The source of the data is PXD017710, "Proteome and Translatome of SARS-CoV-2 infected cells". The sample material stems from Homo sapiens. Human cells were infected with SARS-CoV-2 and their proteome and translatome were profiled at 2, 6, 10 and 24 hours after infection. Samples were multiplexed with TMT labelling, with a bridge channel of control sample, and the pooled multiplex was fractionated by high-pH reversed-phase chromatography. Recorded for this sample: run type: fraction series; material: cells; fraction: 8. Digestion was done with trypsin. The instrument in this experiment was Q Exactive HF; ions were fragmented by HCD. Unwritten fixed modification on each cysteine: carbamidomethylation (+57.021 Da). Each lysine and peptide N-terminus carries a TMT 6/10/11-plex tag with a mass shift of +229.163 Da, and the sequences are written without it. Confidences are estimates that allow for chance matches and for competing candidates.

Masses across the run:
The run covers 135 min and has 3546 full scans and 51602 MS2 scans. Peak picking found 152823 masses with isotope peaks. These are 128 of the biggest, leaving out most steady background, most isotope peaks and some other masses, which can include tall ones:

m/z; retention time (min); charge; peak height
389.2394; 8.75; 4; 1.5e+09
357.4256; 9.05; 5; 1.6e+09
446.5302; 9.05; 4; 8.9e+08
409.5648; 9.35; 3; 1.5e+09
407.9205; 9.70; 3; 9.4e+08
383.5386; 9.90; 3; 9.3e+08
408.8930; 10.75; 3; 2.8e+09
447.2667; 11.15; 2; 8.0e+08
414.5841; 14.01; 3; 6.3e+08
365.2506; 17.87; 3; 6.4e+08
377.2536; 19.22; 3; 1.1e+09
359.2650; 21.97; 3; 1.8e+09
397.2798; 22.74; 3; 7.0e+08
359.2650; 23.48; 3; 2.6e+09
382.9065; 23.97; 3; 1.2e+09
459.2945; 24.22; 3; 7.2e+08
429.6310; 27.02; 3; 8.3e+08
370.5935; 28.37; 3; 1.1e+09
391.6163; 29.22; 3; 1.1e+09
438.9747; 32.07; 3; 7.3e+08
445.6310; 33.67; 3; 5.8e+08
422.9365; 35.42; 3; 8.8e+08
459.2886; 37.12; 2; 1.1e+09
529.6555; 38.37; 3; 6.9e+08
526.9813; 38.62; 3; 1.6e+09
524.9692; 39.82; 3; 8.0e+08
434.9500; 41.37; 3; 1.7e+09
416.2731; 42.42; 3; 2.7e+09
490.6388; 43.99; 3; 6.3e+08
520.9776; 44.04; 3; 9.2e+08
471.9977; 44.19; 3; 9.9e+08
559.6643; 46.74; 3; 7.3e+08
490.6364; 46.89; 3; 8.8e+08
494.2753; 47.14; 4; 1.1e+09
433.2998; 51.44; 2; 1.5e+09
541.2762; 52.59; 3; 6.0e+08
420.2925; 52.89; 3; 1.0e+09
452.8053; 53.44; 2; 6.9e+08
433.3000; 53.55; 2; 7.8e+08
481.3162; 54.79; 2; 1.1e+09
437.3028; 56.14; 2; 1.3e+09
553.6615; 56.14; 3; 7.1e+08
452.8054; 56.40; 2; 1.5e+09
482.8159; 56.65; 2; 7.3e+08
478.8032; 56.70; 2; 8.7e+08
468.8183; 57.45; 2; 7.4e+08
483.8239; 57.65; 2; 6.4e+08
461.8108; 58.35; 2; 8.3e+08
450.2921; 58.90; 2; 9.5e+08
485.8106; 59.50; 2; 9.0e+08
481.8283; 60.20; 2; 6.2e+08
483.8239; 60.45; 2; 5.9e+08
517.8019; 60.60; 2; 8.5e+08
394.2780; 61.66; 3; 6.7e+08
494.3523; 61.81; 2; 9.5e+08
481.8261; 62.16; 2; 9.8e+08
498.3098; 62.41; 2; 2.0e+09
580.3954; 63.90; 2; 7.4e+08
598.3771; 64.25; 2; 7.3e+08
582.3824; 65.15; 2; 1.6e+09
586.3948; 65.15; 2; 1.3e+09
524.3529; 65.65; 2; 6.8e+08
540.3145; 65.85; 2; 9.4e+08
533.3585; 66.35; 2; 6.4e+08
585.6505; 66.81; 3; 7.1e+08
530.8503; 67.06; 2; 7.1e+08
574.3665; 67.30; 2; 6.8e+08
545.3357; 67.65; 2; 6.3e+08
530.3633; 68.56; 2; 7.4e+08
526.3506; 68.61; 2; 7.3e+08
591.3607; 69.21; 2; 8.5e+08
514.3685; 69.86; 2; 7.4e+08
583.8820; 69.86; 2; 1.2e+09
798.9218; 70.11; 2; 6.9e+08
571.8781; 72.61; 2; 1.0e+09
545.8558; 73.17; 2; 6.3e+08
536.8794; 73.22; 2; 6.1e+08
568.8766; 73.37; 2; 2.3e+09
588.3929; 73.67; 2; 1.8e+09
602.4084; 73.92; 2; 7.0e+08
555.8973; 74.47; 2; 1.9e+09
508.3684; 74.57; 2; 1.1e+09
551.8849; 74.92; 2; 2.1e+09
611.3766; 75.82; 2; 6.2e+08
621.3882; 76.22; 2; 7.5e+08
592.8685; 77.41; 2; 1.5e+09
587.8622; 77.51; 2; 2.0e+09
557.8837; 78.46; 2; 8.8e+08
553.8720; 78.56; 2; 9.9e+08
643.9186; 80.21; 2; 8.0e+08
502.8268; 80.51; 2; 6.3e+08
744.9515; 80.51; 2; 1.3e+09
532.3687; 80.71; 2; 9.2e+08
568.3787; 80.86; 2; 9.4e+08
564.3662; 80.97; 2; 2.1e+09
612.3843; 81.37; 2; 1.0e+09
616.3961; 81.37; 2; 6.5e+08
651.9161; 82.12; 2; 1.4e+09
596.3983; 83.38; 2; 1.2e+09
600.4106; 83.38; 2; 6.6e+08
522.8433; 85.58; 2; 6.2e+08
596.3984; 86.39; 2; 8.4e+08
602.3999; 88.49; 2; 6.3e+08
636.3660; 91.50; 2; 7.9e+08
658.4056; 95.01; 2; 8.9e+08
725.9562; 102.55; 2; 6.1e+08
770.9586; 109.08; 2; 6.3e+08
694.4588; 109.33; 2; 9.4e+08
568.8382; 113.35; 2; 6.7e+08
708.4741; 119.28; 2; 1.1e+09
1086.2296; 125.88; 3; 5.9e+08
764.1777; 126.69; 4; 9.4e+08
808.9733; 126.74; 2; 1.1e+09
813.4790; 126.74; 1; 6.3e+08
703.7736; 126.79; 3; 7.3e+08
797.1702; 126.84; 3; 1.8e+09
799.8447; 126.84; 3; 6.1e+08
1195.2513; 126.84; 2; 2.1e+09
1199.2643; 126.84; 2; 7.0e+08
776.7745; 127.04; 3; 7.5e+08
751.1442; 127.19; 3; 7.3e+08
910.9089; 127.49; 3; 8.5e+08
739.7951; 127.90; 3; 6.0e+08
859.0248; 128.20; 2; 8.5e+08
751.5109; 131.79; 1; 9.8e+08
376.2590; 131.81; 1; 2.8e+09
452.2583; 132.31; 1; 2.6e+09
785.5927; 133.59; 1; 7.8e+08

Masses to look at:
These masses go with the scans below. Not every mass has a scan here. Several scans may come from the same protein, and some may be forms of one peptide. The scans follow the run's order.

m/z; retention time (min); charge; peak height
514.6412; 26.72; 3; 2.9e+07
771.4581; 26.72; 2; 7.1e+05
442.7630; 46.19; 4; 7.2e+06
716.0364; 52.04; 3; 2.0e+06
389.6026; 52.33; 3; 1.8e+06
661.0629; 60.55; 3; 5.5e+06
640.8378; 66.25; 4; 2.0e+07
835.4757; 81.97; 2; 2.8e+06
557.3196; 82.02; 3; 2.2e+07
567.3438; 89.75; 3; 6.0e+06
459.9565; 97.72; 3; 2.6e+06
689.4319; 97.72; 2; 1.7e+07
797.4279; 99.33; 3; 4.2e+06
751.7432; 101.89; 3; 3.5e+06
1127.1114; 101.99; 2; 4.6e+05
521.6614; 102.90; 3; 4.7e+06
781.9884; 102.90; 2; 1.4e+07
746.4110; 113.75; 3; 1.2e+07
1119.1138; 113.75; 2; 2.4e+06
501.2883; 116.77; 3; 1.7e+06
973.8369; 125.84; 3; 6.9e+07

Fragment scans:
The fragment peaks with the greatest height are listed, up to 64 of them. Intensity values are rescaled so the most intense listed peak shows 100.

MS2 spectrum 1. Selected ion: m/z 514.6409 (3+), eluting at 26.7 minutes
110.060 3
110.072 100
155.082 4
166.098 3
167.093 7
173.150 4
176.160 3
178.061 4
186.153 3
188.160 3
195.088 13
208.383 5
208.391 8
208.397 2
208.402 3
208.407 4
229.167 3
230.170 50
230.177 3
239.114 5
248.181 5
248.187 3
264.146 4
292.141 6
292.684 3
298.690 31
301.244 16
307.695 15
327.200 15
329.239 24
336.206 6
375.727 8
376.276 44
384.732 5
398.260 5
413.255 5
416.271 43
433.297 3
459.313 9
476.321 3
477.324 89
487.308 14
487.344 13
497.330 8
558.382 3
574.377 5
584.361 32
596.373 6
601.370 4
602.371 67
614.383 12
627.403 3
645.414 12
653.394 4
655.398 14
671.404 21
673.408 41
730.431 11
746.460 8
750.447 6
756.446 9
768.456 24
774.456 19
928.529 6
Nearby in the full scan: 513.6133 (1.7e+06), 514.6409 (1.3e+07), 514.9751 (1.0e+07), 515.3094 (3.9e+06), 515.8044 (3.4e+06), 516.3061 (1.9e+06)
Interpretation: VSVSATPGHTK (99%)
Source protein: Large subunit GTPase 1 homolog (LSG1, Q9H089)
Matched peaks: 376.276: y1; 477.324: y2; 614.383: y3; 307.695: y3²⁺; 671.404: y4; 336.206: y4²⁺; 768.456: y5; 384.732: y5²⁺; 329.239: b1; 416.271: b2; 602.371: b4; 673.408: b5; 774.456: b6; 928.529: b8; 459.313: y2-H2O; 596.373: y3-H2O; 298.690: y3-H2O²⁺; 653.394: y4-H2O; 327.200: y4-H2O²⁺; 750.447: y5-H2O; 375.727: y5-H2O²⁺; 398.260: b2-H2O; 497.330: b3-H2O; 584.361: b4-H2O; 655.398: b5-H2O; 756.446: b6-H2O; 301.244: a1; 487.344: a3; 574.377: a4; 645.414: a5; 746.460: a6; 155.082: int. PG; 167.093: int. GH-CO; 195.088: int. GH; 239.114: int. HT; 292.141: int. PGH; 110.072: immonium H; 230.170: intact tag

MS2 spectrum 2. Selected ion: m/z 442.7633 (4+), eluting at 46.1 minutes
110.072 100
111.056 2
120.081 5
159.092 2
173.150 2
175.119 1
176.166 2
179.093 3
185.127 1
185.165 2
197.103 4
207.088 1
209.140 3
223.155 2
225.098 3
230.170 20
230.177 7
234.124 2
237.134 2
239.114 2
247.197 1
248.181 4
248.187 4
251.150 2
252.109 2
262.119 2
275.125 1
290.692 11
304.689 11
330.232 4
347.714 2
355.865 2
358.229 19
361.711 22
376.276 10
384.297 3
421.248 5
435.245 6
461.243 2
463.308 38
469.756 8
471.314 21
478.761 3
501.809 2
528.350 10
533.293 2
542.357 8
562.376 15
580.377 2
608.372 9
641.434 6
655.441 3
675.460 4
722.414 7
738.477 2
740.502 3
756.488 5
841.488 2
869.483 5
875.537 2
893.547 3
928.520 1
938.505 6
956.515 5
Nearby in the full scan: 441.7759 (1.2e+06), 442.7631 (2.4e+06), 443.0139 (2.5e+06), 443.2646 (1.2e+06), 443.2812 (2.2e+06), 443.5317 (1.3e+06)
Interpretation: QIHNFSHLVSK (99%)
Source protein: Large subunit GTPase 1 homolog (LSG1, Q9H089)
Matched peaks: 376.276: y1; 463.308: y2; 562.376: y3; 675.460: y4; 358.229: b1; 471.314: b2; 608.372: b3; 304.689: b3²⁺; 722.414: b4; 361.711: b4²⁺; 869.483: b5; 435.245: b5²⁺; 956.515: b6; 478.761: b6²⁺; 223.155: y2-H2O²⁺; 938.505: b6-H2O; 469.756: b6-H2O²⁺; 330.232: a1; 580.377: a3; 841.488: a5; 928.520: a6; 197.103: int. SH-CO; 207.088: int. SH-H2O; 225.098: int. SH; 234.124: int. NF-CO; 251.150: int. IH; 252.109: int. HN; 262.119: int. NF; 110.072: immonium H; 120.081: immonium F; 230.170: intact tag

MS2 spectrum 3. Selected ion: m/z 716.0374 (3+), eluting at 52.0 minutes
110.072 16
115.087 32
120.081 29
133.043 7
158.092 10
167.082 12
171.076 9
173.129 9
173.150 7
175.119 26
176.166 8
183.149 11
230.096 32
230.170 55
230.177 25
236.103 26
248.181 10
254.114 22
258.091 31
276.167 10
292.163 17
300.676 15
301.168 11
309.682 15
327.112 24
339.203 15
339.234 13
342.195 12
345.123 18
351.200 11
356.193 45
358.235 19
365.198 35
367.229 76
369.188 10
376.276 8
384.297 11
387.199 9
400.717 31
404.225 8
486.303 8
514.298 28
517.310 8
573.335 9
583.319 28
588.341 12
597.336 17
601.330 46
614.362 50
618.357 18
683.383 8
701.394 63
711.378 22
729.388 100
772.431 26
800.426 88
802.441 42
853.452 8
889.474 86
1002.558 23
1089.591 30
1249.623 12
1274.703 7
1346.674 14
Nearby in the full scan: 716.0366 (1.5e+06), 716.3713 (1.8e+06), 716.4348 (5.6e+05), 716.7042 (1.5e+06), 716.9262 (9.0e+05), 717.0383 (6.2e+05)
Interpretation: HFSQAPCSLSTSPLQTR (99%)
Source protein: Unconventional myosin-XIX (MYO19, Q96H55)
Matched peaks: 175.119: y1; 276.167: y2; 404.225: y3; 517.310: y4; 614.362: y5; 701.394: y6; 351.200: y6²⁺; 802.441: y7; 889.474: y8; 1002.558: y9; 1089.591: y10; 1249.623: y11; 1346.674: y12; 367.229: b1; 514.298: b2; 601.330: b3; 301.168: b3²⁺; 729.388: b4; 365.198: b4²⁺; 800.426: b5; 400.717: b5²⁺; 158.092: y1-NH3; 387.199: y3-NH3; 597.336: y5-NH3; 683.383: y6-H2O; 342.195: y6-H2O²⁺; 583.319: b3-H2O; 292.163: b3-H2O²⁺; 711.378: b4-H2O; 356.193: b4-H2O²⁺; 339.234: a1; 486.303: a2; 573.335: a3; 772.431: a5; 230.096: int. PC-CO; 258.091: int. PC; 327.112: int. PCS-H2O; 339.203: int. PLQ; 345.123: int. PCS; 110.072: immonium H; 120.081: immonium F; 133.043: immonium C(cam); 230.170: intact tag

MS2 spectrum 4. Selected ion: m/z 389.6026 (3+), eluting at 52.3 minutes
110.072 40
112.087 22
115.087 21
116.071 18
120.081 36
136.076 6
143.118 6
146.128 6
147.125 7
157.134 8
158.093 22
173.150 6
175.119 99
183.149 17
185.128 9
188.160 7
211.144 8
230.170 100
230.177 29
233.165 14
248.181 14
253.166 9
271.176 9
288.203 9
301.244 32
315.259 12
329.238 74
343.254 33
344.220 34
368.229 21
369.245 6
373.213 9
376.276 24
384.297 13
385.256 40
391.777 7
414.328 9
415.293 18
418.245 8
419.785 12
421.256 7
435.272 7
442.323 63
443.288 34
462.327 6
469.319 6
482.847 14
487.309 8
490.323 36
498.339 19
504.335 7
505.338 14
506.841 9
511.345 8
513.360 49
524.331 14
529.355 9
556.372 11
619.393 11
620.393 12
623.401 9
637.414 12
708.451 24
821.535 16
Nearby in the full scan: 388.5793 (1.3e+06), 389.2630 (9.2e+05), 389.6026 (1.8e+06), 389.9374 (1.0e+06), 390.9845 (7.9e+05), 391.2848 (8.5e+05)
Interpretation: VIAIRPIR (99%)
Source protein: Lon protease homolog 2, peroxisomal (LONP2, Q86WA8)
Matched peaks: 175.119: y1; 288.203: y2; 385.256: y3; 419.785: y7²⁺; 329.238: b1; 442.323: b2; 513.360: b3; 391.777: b5²⁺; 158.093: y1-NH3; 271.176: y2-NH3; 368.229: y3-NH3; 524.331: y4-NH3; 637.414: y5-NH3; 708.451: y6-NH3; 821.535: y7-NH3; 301.244: a1; 414.328: a2; 112.087: immonium R-NH3; 230.170: intact tag

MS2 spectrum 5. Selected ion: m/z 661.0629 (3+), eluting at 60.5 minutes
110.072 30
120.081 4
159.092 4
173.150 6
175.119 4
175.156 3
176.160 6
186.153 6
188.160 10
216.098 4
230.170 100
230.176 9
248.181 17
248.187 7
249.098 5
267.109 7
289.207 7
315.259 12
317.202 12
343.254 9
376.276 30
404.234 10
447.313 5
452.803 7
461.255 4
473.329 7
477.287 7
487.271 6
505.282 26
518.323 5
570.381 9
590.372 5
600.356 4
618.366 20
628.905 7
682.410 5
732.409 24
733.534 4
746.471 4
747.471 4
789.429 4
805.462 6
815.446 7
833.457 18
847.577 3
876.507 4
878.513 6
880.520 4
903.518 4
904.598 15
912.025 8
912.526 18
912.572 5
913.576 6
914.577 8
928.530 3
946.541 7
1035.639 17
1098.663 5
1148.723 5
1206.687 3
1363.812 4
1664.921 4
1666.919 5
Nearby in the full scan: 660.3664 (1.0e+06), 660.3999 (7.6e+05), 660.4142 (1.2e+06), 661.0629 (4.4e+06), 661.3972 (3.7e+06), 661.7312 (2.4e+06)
Interpretation: SSTINTIMGNKK (99%)
Source protein: Large subunit GTPase 1 homolog (LSG1, Q9H089)
Matched peaks: 376.276: y1; 733.534: y2; 847.577: y3; 904.598: y4; 452.803: y4²⁺; 1035.639: y5; 518.323: y5²⁺; 1148.723: y6; 1363.812: y8; 682.410: y8²⁺; 317.202: b1; 404.234: b2; 505.282: b3; 618.366: b4; 732.409: b5; 833.457: b6; 946.541: b7; 487.271: b3-H2O; 600.356: b4-H2O; 815.446: b6-H2O; 928.530: b7-H2O; 289.207: a1; 477.287: a3; 590.372: a4; 805.462: a6; 230.170: intact tag

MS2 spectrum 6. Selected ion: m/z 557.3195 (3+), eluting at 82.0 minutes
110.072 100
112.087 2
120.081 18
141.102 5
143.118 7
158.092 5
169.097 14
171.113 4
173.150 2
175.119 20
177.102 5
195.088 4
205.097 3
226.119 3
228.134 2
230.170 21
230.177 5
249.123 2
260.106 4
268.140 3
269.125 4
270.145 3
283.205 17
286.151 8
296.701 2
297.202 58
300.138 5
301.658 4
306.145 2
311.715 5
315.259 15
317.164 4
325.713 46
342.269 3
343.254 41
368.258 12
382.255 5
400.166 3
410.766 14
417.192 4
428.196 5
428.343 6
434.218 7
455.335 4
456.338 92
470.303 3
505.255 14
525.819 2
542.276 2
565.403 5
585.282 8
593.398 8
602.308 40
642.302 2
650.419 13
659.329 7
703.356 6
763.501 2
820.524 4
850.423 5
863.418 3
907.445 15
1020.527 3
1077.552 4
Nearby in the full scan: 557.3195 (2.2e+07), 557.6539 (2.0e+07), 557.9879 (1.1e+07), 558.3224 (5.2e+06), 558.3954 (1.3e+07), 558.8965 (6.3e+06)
Interpretation: ILHGLGFTPAMQR (99%)
Source protein: ATP-binding cassette sub-family F member 2 (ABCF2, Q9UG63)
Matched peaks: 175.119: y1; 434.218: y3; 505.255: y4; 602.308: y5; 301.658: y5²⁺; 703.356: y6; 850.423: y7; 907.445: y8; 1020.527: y9; 1077.552: y10; 343.254: b1; 456.338: b2; 593.398: b3; 297.202: b3²⁺; 650.419: b4; 325.713: b4²⁺; 763.501: b5; 382.255: b5²⁺; 820.524: b6; 410.766: b6²⁺; 158.092: y1-NH3; 286.151: y2-NH3; 417.192: y3-NH3; 585.282: y5-NH3; 525.819: b8-H2O²⁺; 315.259: a1; 428.343: a2; 565.403: a3; 141.102: int. PA-CO; 143.118: int. GL-CO; 169.097: int. PA; 171.113: int. GL; 177.102: int. GF-CO; 195.088: int. HG; 205.097: int. GF; 228.134: int. GLG; 249.123: int. FT; 260.106: int. MQ; 270.145: int. TPA; 300.138: int. PAM; 306.145: int. GFT; 428.196: int. PAMQ; 110.072: immonium H; 112.087: immonium R-NH3; 120.081: immonium F; 230.170: intact tag

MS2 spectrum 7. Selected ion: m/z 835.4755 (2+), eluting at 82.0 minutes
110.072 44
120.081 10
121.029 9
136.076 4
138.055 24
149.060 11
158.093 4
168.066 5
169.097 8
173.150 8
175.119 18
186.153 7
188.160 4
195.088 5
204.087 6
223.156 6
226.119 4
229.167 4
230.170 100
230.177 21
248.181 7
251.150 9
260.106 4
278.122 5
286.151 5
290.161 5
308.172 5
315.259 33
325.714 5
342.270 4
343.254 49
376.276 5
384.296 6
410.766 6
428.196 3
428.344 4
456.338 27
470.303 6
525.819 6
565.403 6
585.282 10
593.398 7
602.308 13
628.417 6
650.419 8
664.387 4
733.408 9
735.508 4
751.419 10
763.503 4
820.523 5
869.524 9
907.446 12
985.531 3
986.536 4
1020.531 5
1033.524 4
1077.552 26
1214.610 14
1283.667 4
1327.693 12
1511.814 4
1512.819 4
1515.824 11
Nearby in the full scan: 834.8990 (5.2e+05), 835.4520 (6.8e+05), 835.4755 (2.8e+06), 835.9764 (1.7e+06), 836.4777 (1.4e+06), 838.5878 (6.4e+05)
The same neutral mass as scan 6, at another charge and at about the same time. The peaks in common include that scan's b5, b6, b6²⁺, y1, y5, y8, y9 and y10.
Interpretation: ILHGLGFTPAMQR (99%)
Source protein: ATP-binding cassette sub-family F member 2 (ABCF2, Q9UG63)
Matched peaks: 175.119: y1; 602.308: y5; 907.446: y8; 1020.531: y9; 1077.552: y10; 1214.610: y11; 1327.693: y12; 343.254: b1; 456.338: b2; 593.398: b3; 650.419: b4; 763.503: b5; 820.523: b6; 410.766: b6²⁺; 158.093: y1-NH3; 286.151: y2-NH3; 585.282: y5-NH3; 525.819: b8-H2O²⁺; 315.259: a1; 428.344: a2; 565.403: a3; 735.508: a5; 169.097: int. PA; 195.088: int. HG; 223.156: int. LH-CO; 251.150: int. LH; 260.106: int. MQ; 308.172: int. LHG; 428.196: int. PAMQ; 110.072: immonium H; 120.081: immonium F; 230.170: intact tag

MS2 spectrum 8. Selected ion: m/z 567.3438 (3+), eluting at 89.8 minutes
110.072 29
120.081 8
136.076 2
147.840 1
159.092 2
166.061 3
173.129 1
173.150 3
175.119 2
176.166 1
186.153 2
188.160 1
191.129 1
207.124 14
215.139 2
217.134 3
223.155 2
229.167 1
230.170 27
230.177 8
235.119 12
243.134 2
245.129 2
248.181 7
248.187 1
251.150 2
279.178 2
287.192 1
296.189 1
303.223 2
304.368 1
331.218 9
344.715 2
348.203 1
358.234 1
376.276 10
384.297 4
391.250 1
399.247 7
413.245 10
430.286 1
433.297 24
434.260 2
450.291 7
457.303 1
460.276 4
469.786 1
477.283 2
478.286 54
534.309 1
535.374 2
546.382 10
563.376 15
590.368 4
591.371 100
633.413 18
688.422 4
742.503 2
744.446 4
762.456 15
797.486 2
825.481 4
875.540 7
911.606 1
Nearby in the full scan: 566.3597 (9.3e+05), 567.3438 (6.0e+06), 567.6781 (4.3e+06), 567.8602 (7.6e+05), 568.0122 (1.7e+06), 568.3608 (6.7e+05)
Interpretation: TFIPHLESLGK (99%)
Source protein: Dimethyladenosine transferase 2, mitochondrial (TFB2M, Q9H5Q4)
Matched peaks: 376.276: y1; 433.297: y2; 546.382: y3; 633.413: y4; 762.456: y5; 875.540: y6; 331.218: b1; 478.286: b2; 591.371: b3; 688.422: b4; 825.481: b5; 413.245: b5²⁺; 469.786: b6²⁺; 534.309: b7²⁺; 744.446: y5-H2O; 460.276: b2-H2O; 303.223: a1; 450.291: a2; 563.376: a3; 797.486: a5; 207.124: int. PH-CO; 215.139: int. LE-CO; 223.155: int. HL-CO; 235.119: int. PH; 243.134: int. LE; 251.150: int. HL; 348.203: int. IPH; 110.072: immonium H; 120.081: immonium F; 230.170: intact tag

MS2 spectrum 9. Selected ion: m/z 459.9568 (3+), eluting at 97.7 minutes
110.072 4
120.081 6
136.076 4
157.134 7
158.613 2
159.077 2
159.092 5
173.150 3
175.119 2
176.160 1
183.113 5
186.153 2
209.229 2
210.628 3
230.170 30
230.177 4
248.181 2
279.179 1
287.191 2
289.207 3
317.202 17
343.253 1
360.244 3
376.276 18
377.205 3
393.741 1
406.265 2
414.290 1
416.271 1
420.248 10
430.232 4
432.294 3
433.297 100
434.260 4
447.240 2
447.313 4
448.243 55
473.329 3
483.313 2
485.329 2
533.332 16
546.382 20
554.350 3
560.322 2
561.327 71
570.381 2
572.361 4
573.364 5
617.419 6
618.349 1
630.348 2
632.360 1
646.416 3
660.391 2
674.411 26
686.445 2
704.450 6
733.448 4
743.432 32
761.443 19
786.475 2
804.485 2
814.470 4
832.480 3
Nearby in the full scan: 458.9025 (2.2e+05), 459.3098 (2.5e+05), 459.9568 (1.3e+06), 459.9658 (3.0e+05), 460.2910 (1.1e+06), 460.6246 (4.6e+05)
Interpretation: SMLLSAIGK (99%)
Source protein: ATP-binding cassette sub-family F member 2 (ABCF2, Q9UG63)
Matched peaks: 376.276: y1; 433.297: y2; 546.382: y3; 617.419: y4; 704.450: y5; 317.202: b1; 448.243: b2; 561.327: b3; 674.411: b4; 761.443: b5; 832.480: b6; 416.271: y2-NH3; 686.445: y5-H2O; 430.232: b2-H2O; 743.432: b5-H2O; 814.470: b6-H2O; 289.207: a1; 420.248: a2; 533.332: a3; 646.416: a4; 733.448: a5; 804.485: a6; 159.077: int. SA; 230.170: intact tag

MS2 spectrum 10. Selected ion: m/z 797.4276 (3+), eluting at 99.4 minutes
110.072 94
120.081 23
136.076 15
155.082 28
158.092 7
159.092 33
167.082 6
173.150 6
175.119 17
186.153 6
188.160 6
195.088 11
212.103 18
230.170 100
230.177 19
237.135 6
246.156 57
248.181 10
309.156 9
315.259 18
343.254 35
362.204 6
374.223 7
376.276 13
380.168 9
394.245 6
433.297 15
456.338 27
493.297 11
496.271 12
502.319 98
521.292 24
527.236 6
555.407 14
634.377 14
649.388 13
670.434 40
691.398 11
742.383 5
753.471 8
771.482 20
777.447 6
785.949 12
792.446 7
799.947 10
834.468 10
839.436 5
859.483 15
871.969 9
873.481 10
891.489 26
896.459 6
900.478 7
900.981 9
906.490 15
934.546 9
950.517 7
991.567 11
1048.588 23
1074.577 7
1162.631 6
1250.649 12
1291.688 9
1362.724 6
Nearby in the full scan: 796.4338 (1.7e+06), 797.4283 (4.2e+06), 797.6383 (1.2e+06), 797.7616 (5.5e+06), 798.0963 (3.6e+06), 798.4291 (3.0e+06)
Interpretation: IIVDTYGGWGAHGGGAFS[-18.0106]GK (90%)
Source protein: S-adenosylmethionine synthase isoform type-2 (MAT2A, P31153) (or a close relative)
Matched peaks: 376.276: y1; 433.297: y2; 502.319: y3; 649.388: y4; 777.447: y6; 834.468: y7; 891.489: y8; 343.254: b1; 456.338: b2; 555.407: b3; 670.434: b4; 771.482: b5; 934.546: b6; 991.567: b7; 1048.588: b8; 1291.688: b10; 1362.724: b11; 873.481: y8-H2O; 753.471: b5-H2O; 315.259: a1; 195.088: int. HG; 110.072: immonium H; 120.081: immonium F; 136.076: immonium Y; 159.092: immonium W; 230.170: intact tag

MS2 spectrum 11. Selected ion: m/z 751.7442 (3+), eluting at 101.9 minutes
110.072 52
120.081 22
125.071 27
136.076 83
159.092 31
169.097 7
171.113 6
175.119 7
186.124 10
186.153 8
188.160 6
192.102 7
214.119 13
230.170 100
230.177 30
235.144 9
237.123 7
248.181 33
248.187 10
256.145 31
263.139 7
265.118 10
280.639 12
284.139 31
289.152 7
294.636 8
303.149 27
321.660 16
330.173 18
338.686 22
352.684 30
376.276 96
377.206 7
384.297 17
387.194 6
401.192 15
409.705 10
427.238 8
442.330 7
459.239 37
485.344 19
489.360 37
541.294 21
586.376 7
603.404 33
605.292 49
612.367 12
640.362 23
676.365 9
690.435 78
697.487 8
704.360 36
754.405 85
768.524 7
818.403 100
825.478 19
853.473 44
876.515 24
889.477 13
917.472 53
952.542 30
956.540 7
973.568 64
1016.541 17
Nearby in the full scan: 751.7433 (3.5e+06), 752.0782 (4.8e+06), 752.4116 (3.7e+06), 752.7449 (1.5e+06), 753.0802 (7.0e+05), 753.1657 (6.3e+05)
Interpretation: M[+15.9949]NNVNVVYTPWSNLK (99%)
Source protein: Coiled-coil domain-containing protein 25 (CCDC25, Q86WR0)
Matched peaks: 376.276: y1; 489.360: y2; 603.404: y3; 690.435: y4; 876.515: y5; 973.568: y6; 377.206: b1; 605.292: b3; 704.360: b4; 818.403: b5; 917.472: b6; 1016.541: b7; 586.376: y3-NH3; 956.540: y6-NH3; 541.294: b3-CH4SO; 640.362: b4-CH4SO; 754.405: b5-CH4SO; 853.473: b6-CH4SO; 952.542: b7-CH4SO; 676.365: a4; 889.477: a6; 186.124: int. NV-CO; 214.119: int. NV; 235.144: int. VY-CO; 237.123: int. YT-CO; 256.145: int. PW-CO; 263.139: int. VY; 265.118: int. YT; 284.139: int. PW; 136.076: immonium Y; 159.092: immonium W; 230.170: intact tag

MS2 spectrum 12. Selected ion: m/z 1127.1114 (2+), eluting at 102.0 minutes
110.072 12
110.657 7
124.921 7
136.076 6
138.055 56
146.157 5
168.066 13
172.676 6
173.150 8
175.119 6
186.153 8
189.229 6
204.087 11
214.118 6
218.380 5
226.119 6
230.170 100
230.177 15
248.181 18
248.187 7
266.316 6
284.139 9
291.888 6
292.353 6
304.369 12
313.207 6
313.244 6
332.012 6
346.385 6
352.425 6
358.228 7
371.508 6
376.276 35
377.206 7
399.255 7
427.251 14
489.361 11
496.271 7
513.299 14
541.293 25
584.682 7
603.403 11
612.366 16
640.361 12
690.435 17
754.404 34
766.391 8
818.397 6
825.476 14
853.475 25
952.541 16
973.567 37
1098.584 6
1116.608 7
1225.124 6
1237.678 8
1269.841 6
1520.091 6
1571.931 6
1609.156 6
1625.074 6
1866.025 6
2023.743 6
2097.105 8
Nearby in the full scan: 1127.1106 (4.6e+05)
Same neutral mass as scan 11, at another charge and at about the same time. Recurring here: scan 11's b1, b5, y1, y2, y3, y4 and y6.
Interpretation: M[+15.9949]NNVNVVYTPWSNLK (99%)
Source protein: Coiled-coil domain-containing protein 25 (CCDC25, Q86WR0)
Matched peaks: 376.276: y1; 489.361: y2; 603.403: y3; 690.435: y4; 973.567: y6; 1237.678: y8; 377.206: b1; 818.397: b5; 427.251: b2-CH4SO; 541.293: b3-CH4SO; 640.361: b4-CH4SO; 754.404: b5-CH4SO; 853.475: b6-CH4SO; 952.541: b7-CH4SO; 136.076: immonium Y; 230.170: intact tag

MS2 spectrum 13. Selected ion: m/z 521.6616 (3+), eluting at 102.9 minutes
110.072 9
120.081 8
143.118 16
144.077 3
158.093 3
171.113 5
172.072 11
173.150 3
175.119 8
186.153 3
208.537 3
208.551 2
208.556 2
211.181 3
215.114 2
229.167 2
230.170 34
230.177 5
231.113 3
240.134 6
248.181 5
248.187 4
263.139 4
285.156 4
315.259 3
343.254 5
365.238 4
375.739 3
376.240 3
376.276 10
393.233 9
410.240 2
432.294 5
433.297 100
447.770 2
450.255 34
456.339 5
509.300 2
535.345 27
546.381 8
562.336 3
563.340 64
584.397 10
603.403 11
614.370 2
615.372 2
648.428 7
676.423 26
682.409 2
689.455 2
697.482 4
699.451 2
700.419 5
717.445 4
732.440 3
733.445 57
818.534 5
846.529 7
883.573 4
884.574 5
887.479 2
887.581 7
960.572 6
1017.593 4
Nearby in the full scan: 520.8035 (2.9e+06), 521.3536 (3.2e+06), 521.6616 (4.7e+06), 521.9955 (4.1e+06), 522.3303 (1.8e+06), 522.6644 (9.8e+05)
Interpretation: YGLIGLNGIGK (99%)
Source protein: ATP-binding cassette sub-family F member 2 (ABCF2, Q9UG63)
Matched peaks: 376.276: y1; 433.297: y2; 546.381: y3; 603.403: y4; 717.445: y5; 393.233: b1; 450.255: b2; 563.340: b3; 676.423: b4; 733.445: b5; 846.529: b6; 960.572: b7; 1017.593: b8; 700.419: y5-NH3; 365.238: a1; 535.345: a3; 648.428: a4; 818.534: a6; 143.118: int. GL-CO; 144.077: int. NG-CO; 171.113: int. GL; 172.072: int. NG; 285.156: int. GLN; 230.170: intact tag

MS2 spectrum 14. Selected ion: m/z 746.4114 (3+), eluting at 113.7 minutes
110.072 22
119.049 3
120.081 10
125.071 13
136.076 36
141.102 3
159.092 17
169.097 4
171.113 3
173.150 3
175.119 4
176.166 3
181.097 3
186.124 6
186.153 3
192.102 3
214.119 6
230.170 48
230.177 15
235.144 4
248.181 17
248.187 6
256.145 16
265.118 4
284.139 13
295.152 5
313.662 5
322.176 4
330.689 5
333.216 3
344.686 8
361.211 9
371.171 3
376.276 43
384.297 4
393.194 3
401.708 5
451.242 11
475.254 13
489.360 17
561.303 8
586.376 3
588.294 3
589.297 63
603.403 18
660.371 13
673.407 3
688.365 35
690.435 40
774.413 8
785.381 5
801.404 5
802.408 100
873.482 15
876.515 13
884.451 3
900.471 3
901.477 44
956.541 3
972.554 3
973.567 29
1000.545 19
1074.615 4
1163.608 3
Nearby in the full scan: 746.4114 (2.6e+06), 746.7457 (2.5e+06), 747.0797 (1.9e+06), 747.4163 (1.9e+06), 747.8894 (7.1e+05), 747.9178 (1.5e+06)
Relative to scan 12, this peptide measures about 16.00 Da lighter. The peaks in common include scan 12's y1, y2, y3, y4 and y6. Shifted by that mass: scan 12's b1 to 361.211, b5 to 802.408.
Interpretation: MNNVNVVYTPWSNLK (99%)
Source protein: Coiled-coil domain-containing protein 25 (CCDC25, Q86WR0)
Matched peaks: 376.276: y1; 489.360: y2; 603.403: y3; 690.435: y4; 876.515: y5; 973.567: y6; 1074.615: y7; 361.211: b1; 475.254: b2; 589.297: b3; 688.365: b4; 802.408: b5; 901.477: b6; 1000.545: b7; 1163.608: b8; 586.376: y3-NH3; 673.407: y4-NH3; 956.541: y6-NH3; 660.371: y9-NH3²⁺; 873.482: y13-NH3²⁺; 785.381: b5-NH3; 884.451: b6-NH3; 333.216: a1; 561.303: a3; 774.413: a5; 972.554: a7; 186.124: int. NV-CO; 214.119: int. NV; 256.145: int. PW-CO; 265.118: int. YT; 284.139: int. PW; 371.171: int. PWS; 136.076: immonium Y; 159.092: immonium W; 230.170: intact tag

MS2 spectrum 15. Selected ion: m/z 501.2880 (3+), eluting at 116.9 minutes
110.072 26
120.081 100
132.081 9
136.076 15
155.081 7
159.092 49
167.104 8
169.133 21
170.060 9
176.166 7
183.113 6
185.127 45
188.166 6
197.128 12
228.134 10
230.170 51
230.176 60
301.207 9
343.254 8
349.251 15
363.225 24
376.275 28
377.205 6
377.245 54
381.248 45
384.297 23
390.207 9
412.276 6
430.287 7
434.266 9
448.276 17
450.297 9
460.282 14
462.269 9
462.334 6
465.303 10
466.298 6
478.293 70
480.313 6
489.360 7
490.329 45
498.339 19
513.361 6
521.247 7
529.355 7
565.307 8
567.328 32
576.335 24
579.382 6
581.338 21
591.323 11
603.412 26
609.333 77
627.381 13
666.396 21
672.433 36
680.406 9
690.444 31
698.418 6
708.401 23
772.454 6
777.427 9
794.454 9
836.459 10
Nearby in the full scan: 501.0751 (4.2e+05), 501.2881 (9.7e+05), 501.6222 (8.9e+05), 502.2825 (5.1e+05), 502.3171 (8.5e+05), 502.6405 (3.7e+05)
Interpretation: no confident match

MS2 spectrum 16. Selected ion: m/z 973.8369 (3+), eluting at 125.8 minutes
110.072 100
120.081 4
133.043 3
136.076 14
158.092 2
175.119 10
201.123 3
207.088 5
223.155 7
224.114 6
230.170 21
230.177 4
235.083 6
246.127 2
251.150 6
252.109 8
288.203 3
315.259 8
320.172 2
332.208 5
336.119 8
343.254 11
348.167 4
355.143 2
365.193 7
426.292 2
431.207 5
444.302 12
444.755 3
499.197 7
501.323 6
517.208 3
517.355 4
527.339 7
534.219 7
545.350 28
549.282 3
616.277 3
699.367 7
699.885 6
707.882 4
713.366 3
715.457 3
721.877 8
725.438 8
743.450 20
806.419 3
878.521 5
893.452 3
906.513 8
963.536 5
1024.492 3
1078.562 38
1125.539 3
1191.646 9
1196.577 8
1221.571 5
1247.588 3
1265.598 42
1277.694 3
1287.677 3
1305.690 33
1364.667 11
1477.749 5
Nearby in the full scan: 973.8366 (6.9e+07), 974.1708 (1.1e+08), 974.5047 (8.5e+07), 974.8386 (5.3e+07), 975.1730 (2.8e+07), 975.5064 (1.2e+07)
Interpretation: unassigned

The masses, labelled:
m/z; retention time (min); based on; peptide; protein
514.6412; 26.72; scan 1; VSVSATPGHTK; LSG1
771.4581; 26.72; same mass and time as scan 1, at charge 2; VSVSATPGHTK; LSG1
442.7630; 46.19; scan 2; QIHNFSHLVSK; LSG1
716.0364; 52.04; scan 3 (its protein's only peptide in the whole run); HFSQAPCSLSTSPLQTR; MYO19 (rests on one peptide)
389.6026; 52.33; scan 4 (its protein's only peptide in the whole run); VIAIRPIR; LONP2 (rests on one peptide)
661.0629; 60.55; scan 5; SSTINTIMGNKK; LSG1
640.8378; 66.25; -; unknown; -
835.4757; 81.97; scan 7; ILHGLGFTPAMQR; ABCF2
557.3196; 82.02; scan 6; ILHGLGFTPAMQR; ABCF2
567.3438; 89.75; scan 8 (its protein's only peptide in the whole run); TFIPHLESLGK; TFB2M (rests on one peptide)
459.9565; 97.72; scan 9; SMLLSAIGK; ABCF2
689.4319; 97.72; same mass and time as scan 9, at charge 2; SMLLSAIGK; ABCF2
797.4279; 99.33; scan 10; IIVDTYGGWGAHGGGAFS[-18.0106]GK; MAT2A (or a close relative)
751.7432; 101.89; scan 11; M[+15.9949]NNVNVVYTPWSNLK; CCDC25
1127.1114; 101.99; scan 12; M[+15.9949]NNVNVVYTPWSNLK; CCDC25
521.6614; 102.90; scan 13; YGLIGLNGIGK; ABCF2
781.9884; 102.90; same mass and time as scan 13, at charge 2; YGLIGLNGIGK; ABCF2
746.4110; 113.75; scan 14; MNNVNVVYTPWSNLK; CCDC25
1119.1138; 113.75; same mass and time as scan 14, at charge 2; MNNVNVVYTPWSNLK; CCDC25
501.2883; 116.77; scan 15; unknown; -
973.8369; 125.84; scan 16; unknown; -

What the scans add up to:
- Scans 1, 2 and 5: 3 peptides of Large subunit GTPase 1 homolog (LSG1, Q9H089). These scans cover residues 356-366 and 400-422 of its 658 residues.
- Scans 6, 7, 9 and 13: 3 peptides of ATP-binding cassette sub-family F member 2 (ABCF2, Q9UG63). These scans cover residues 114-133 and 211-223 of its 623 residues.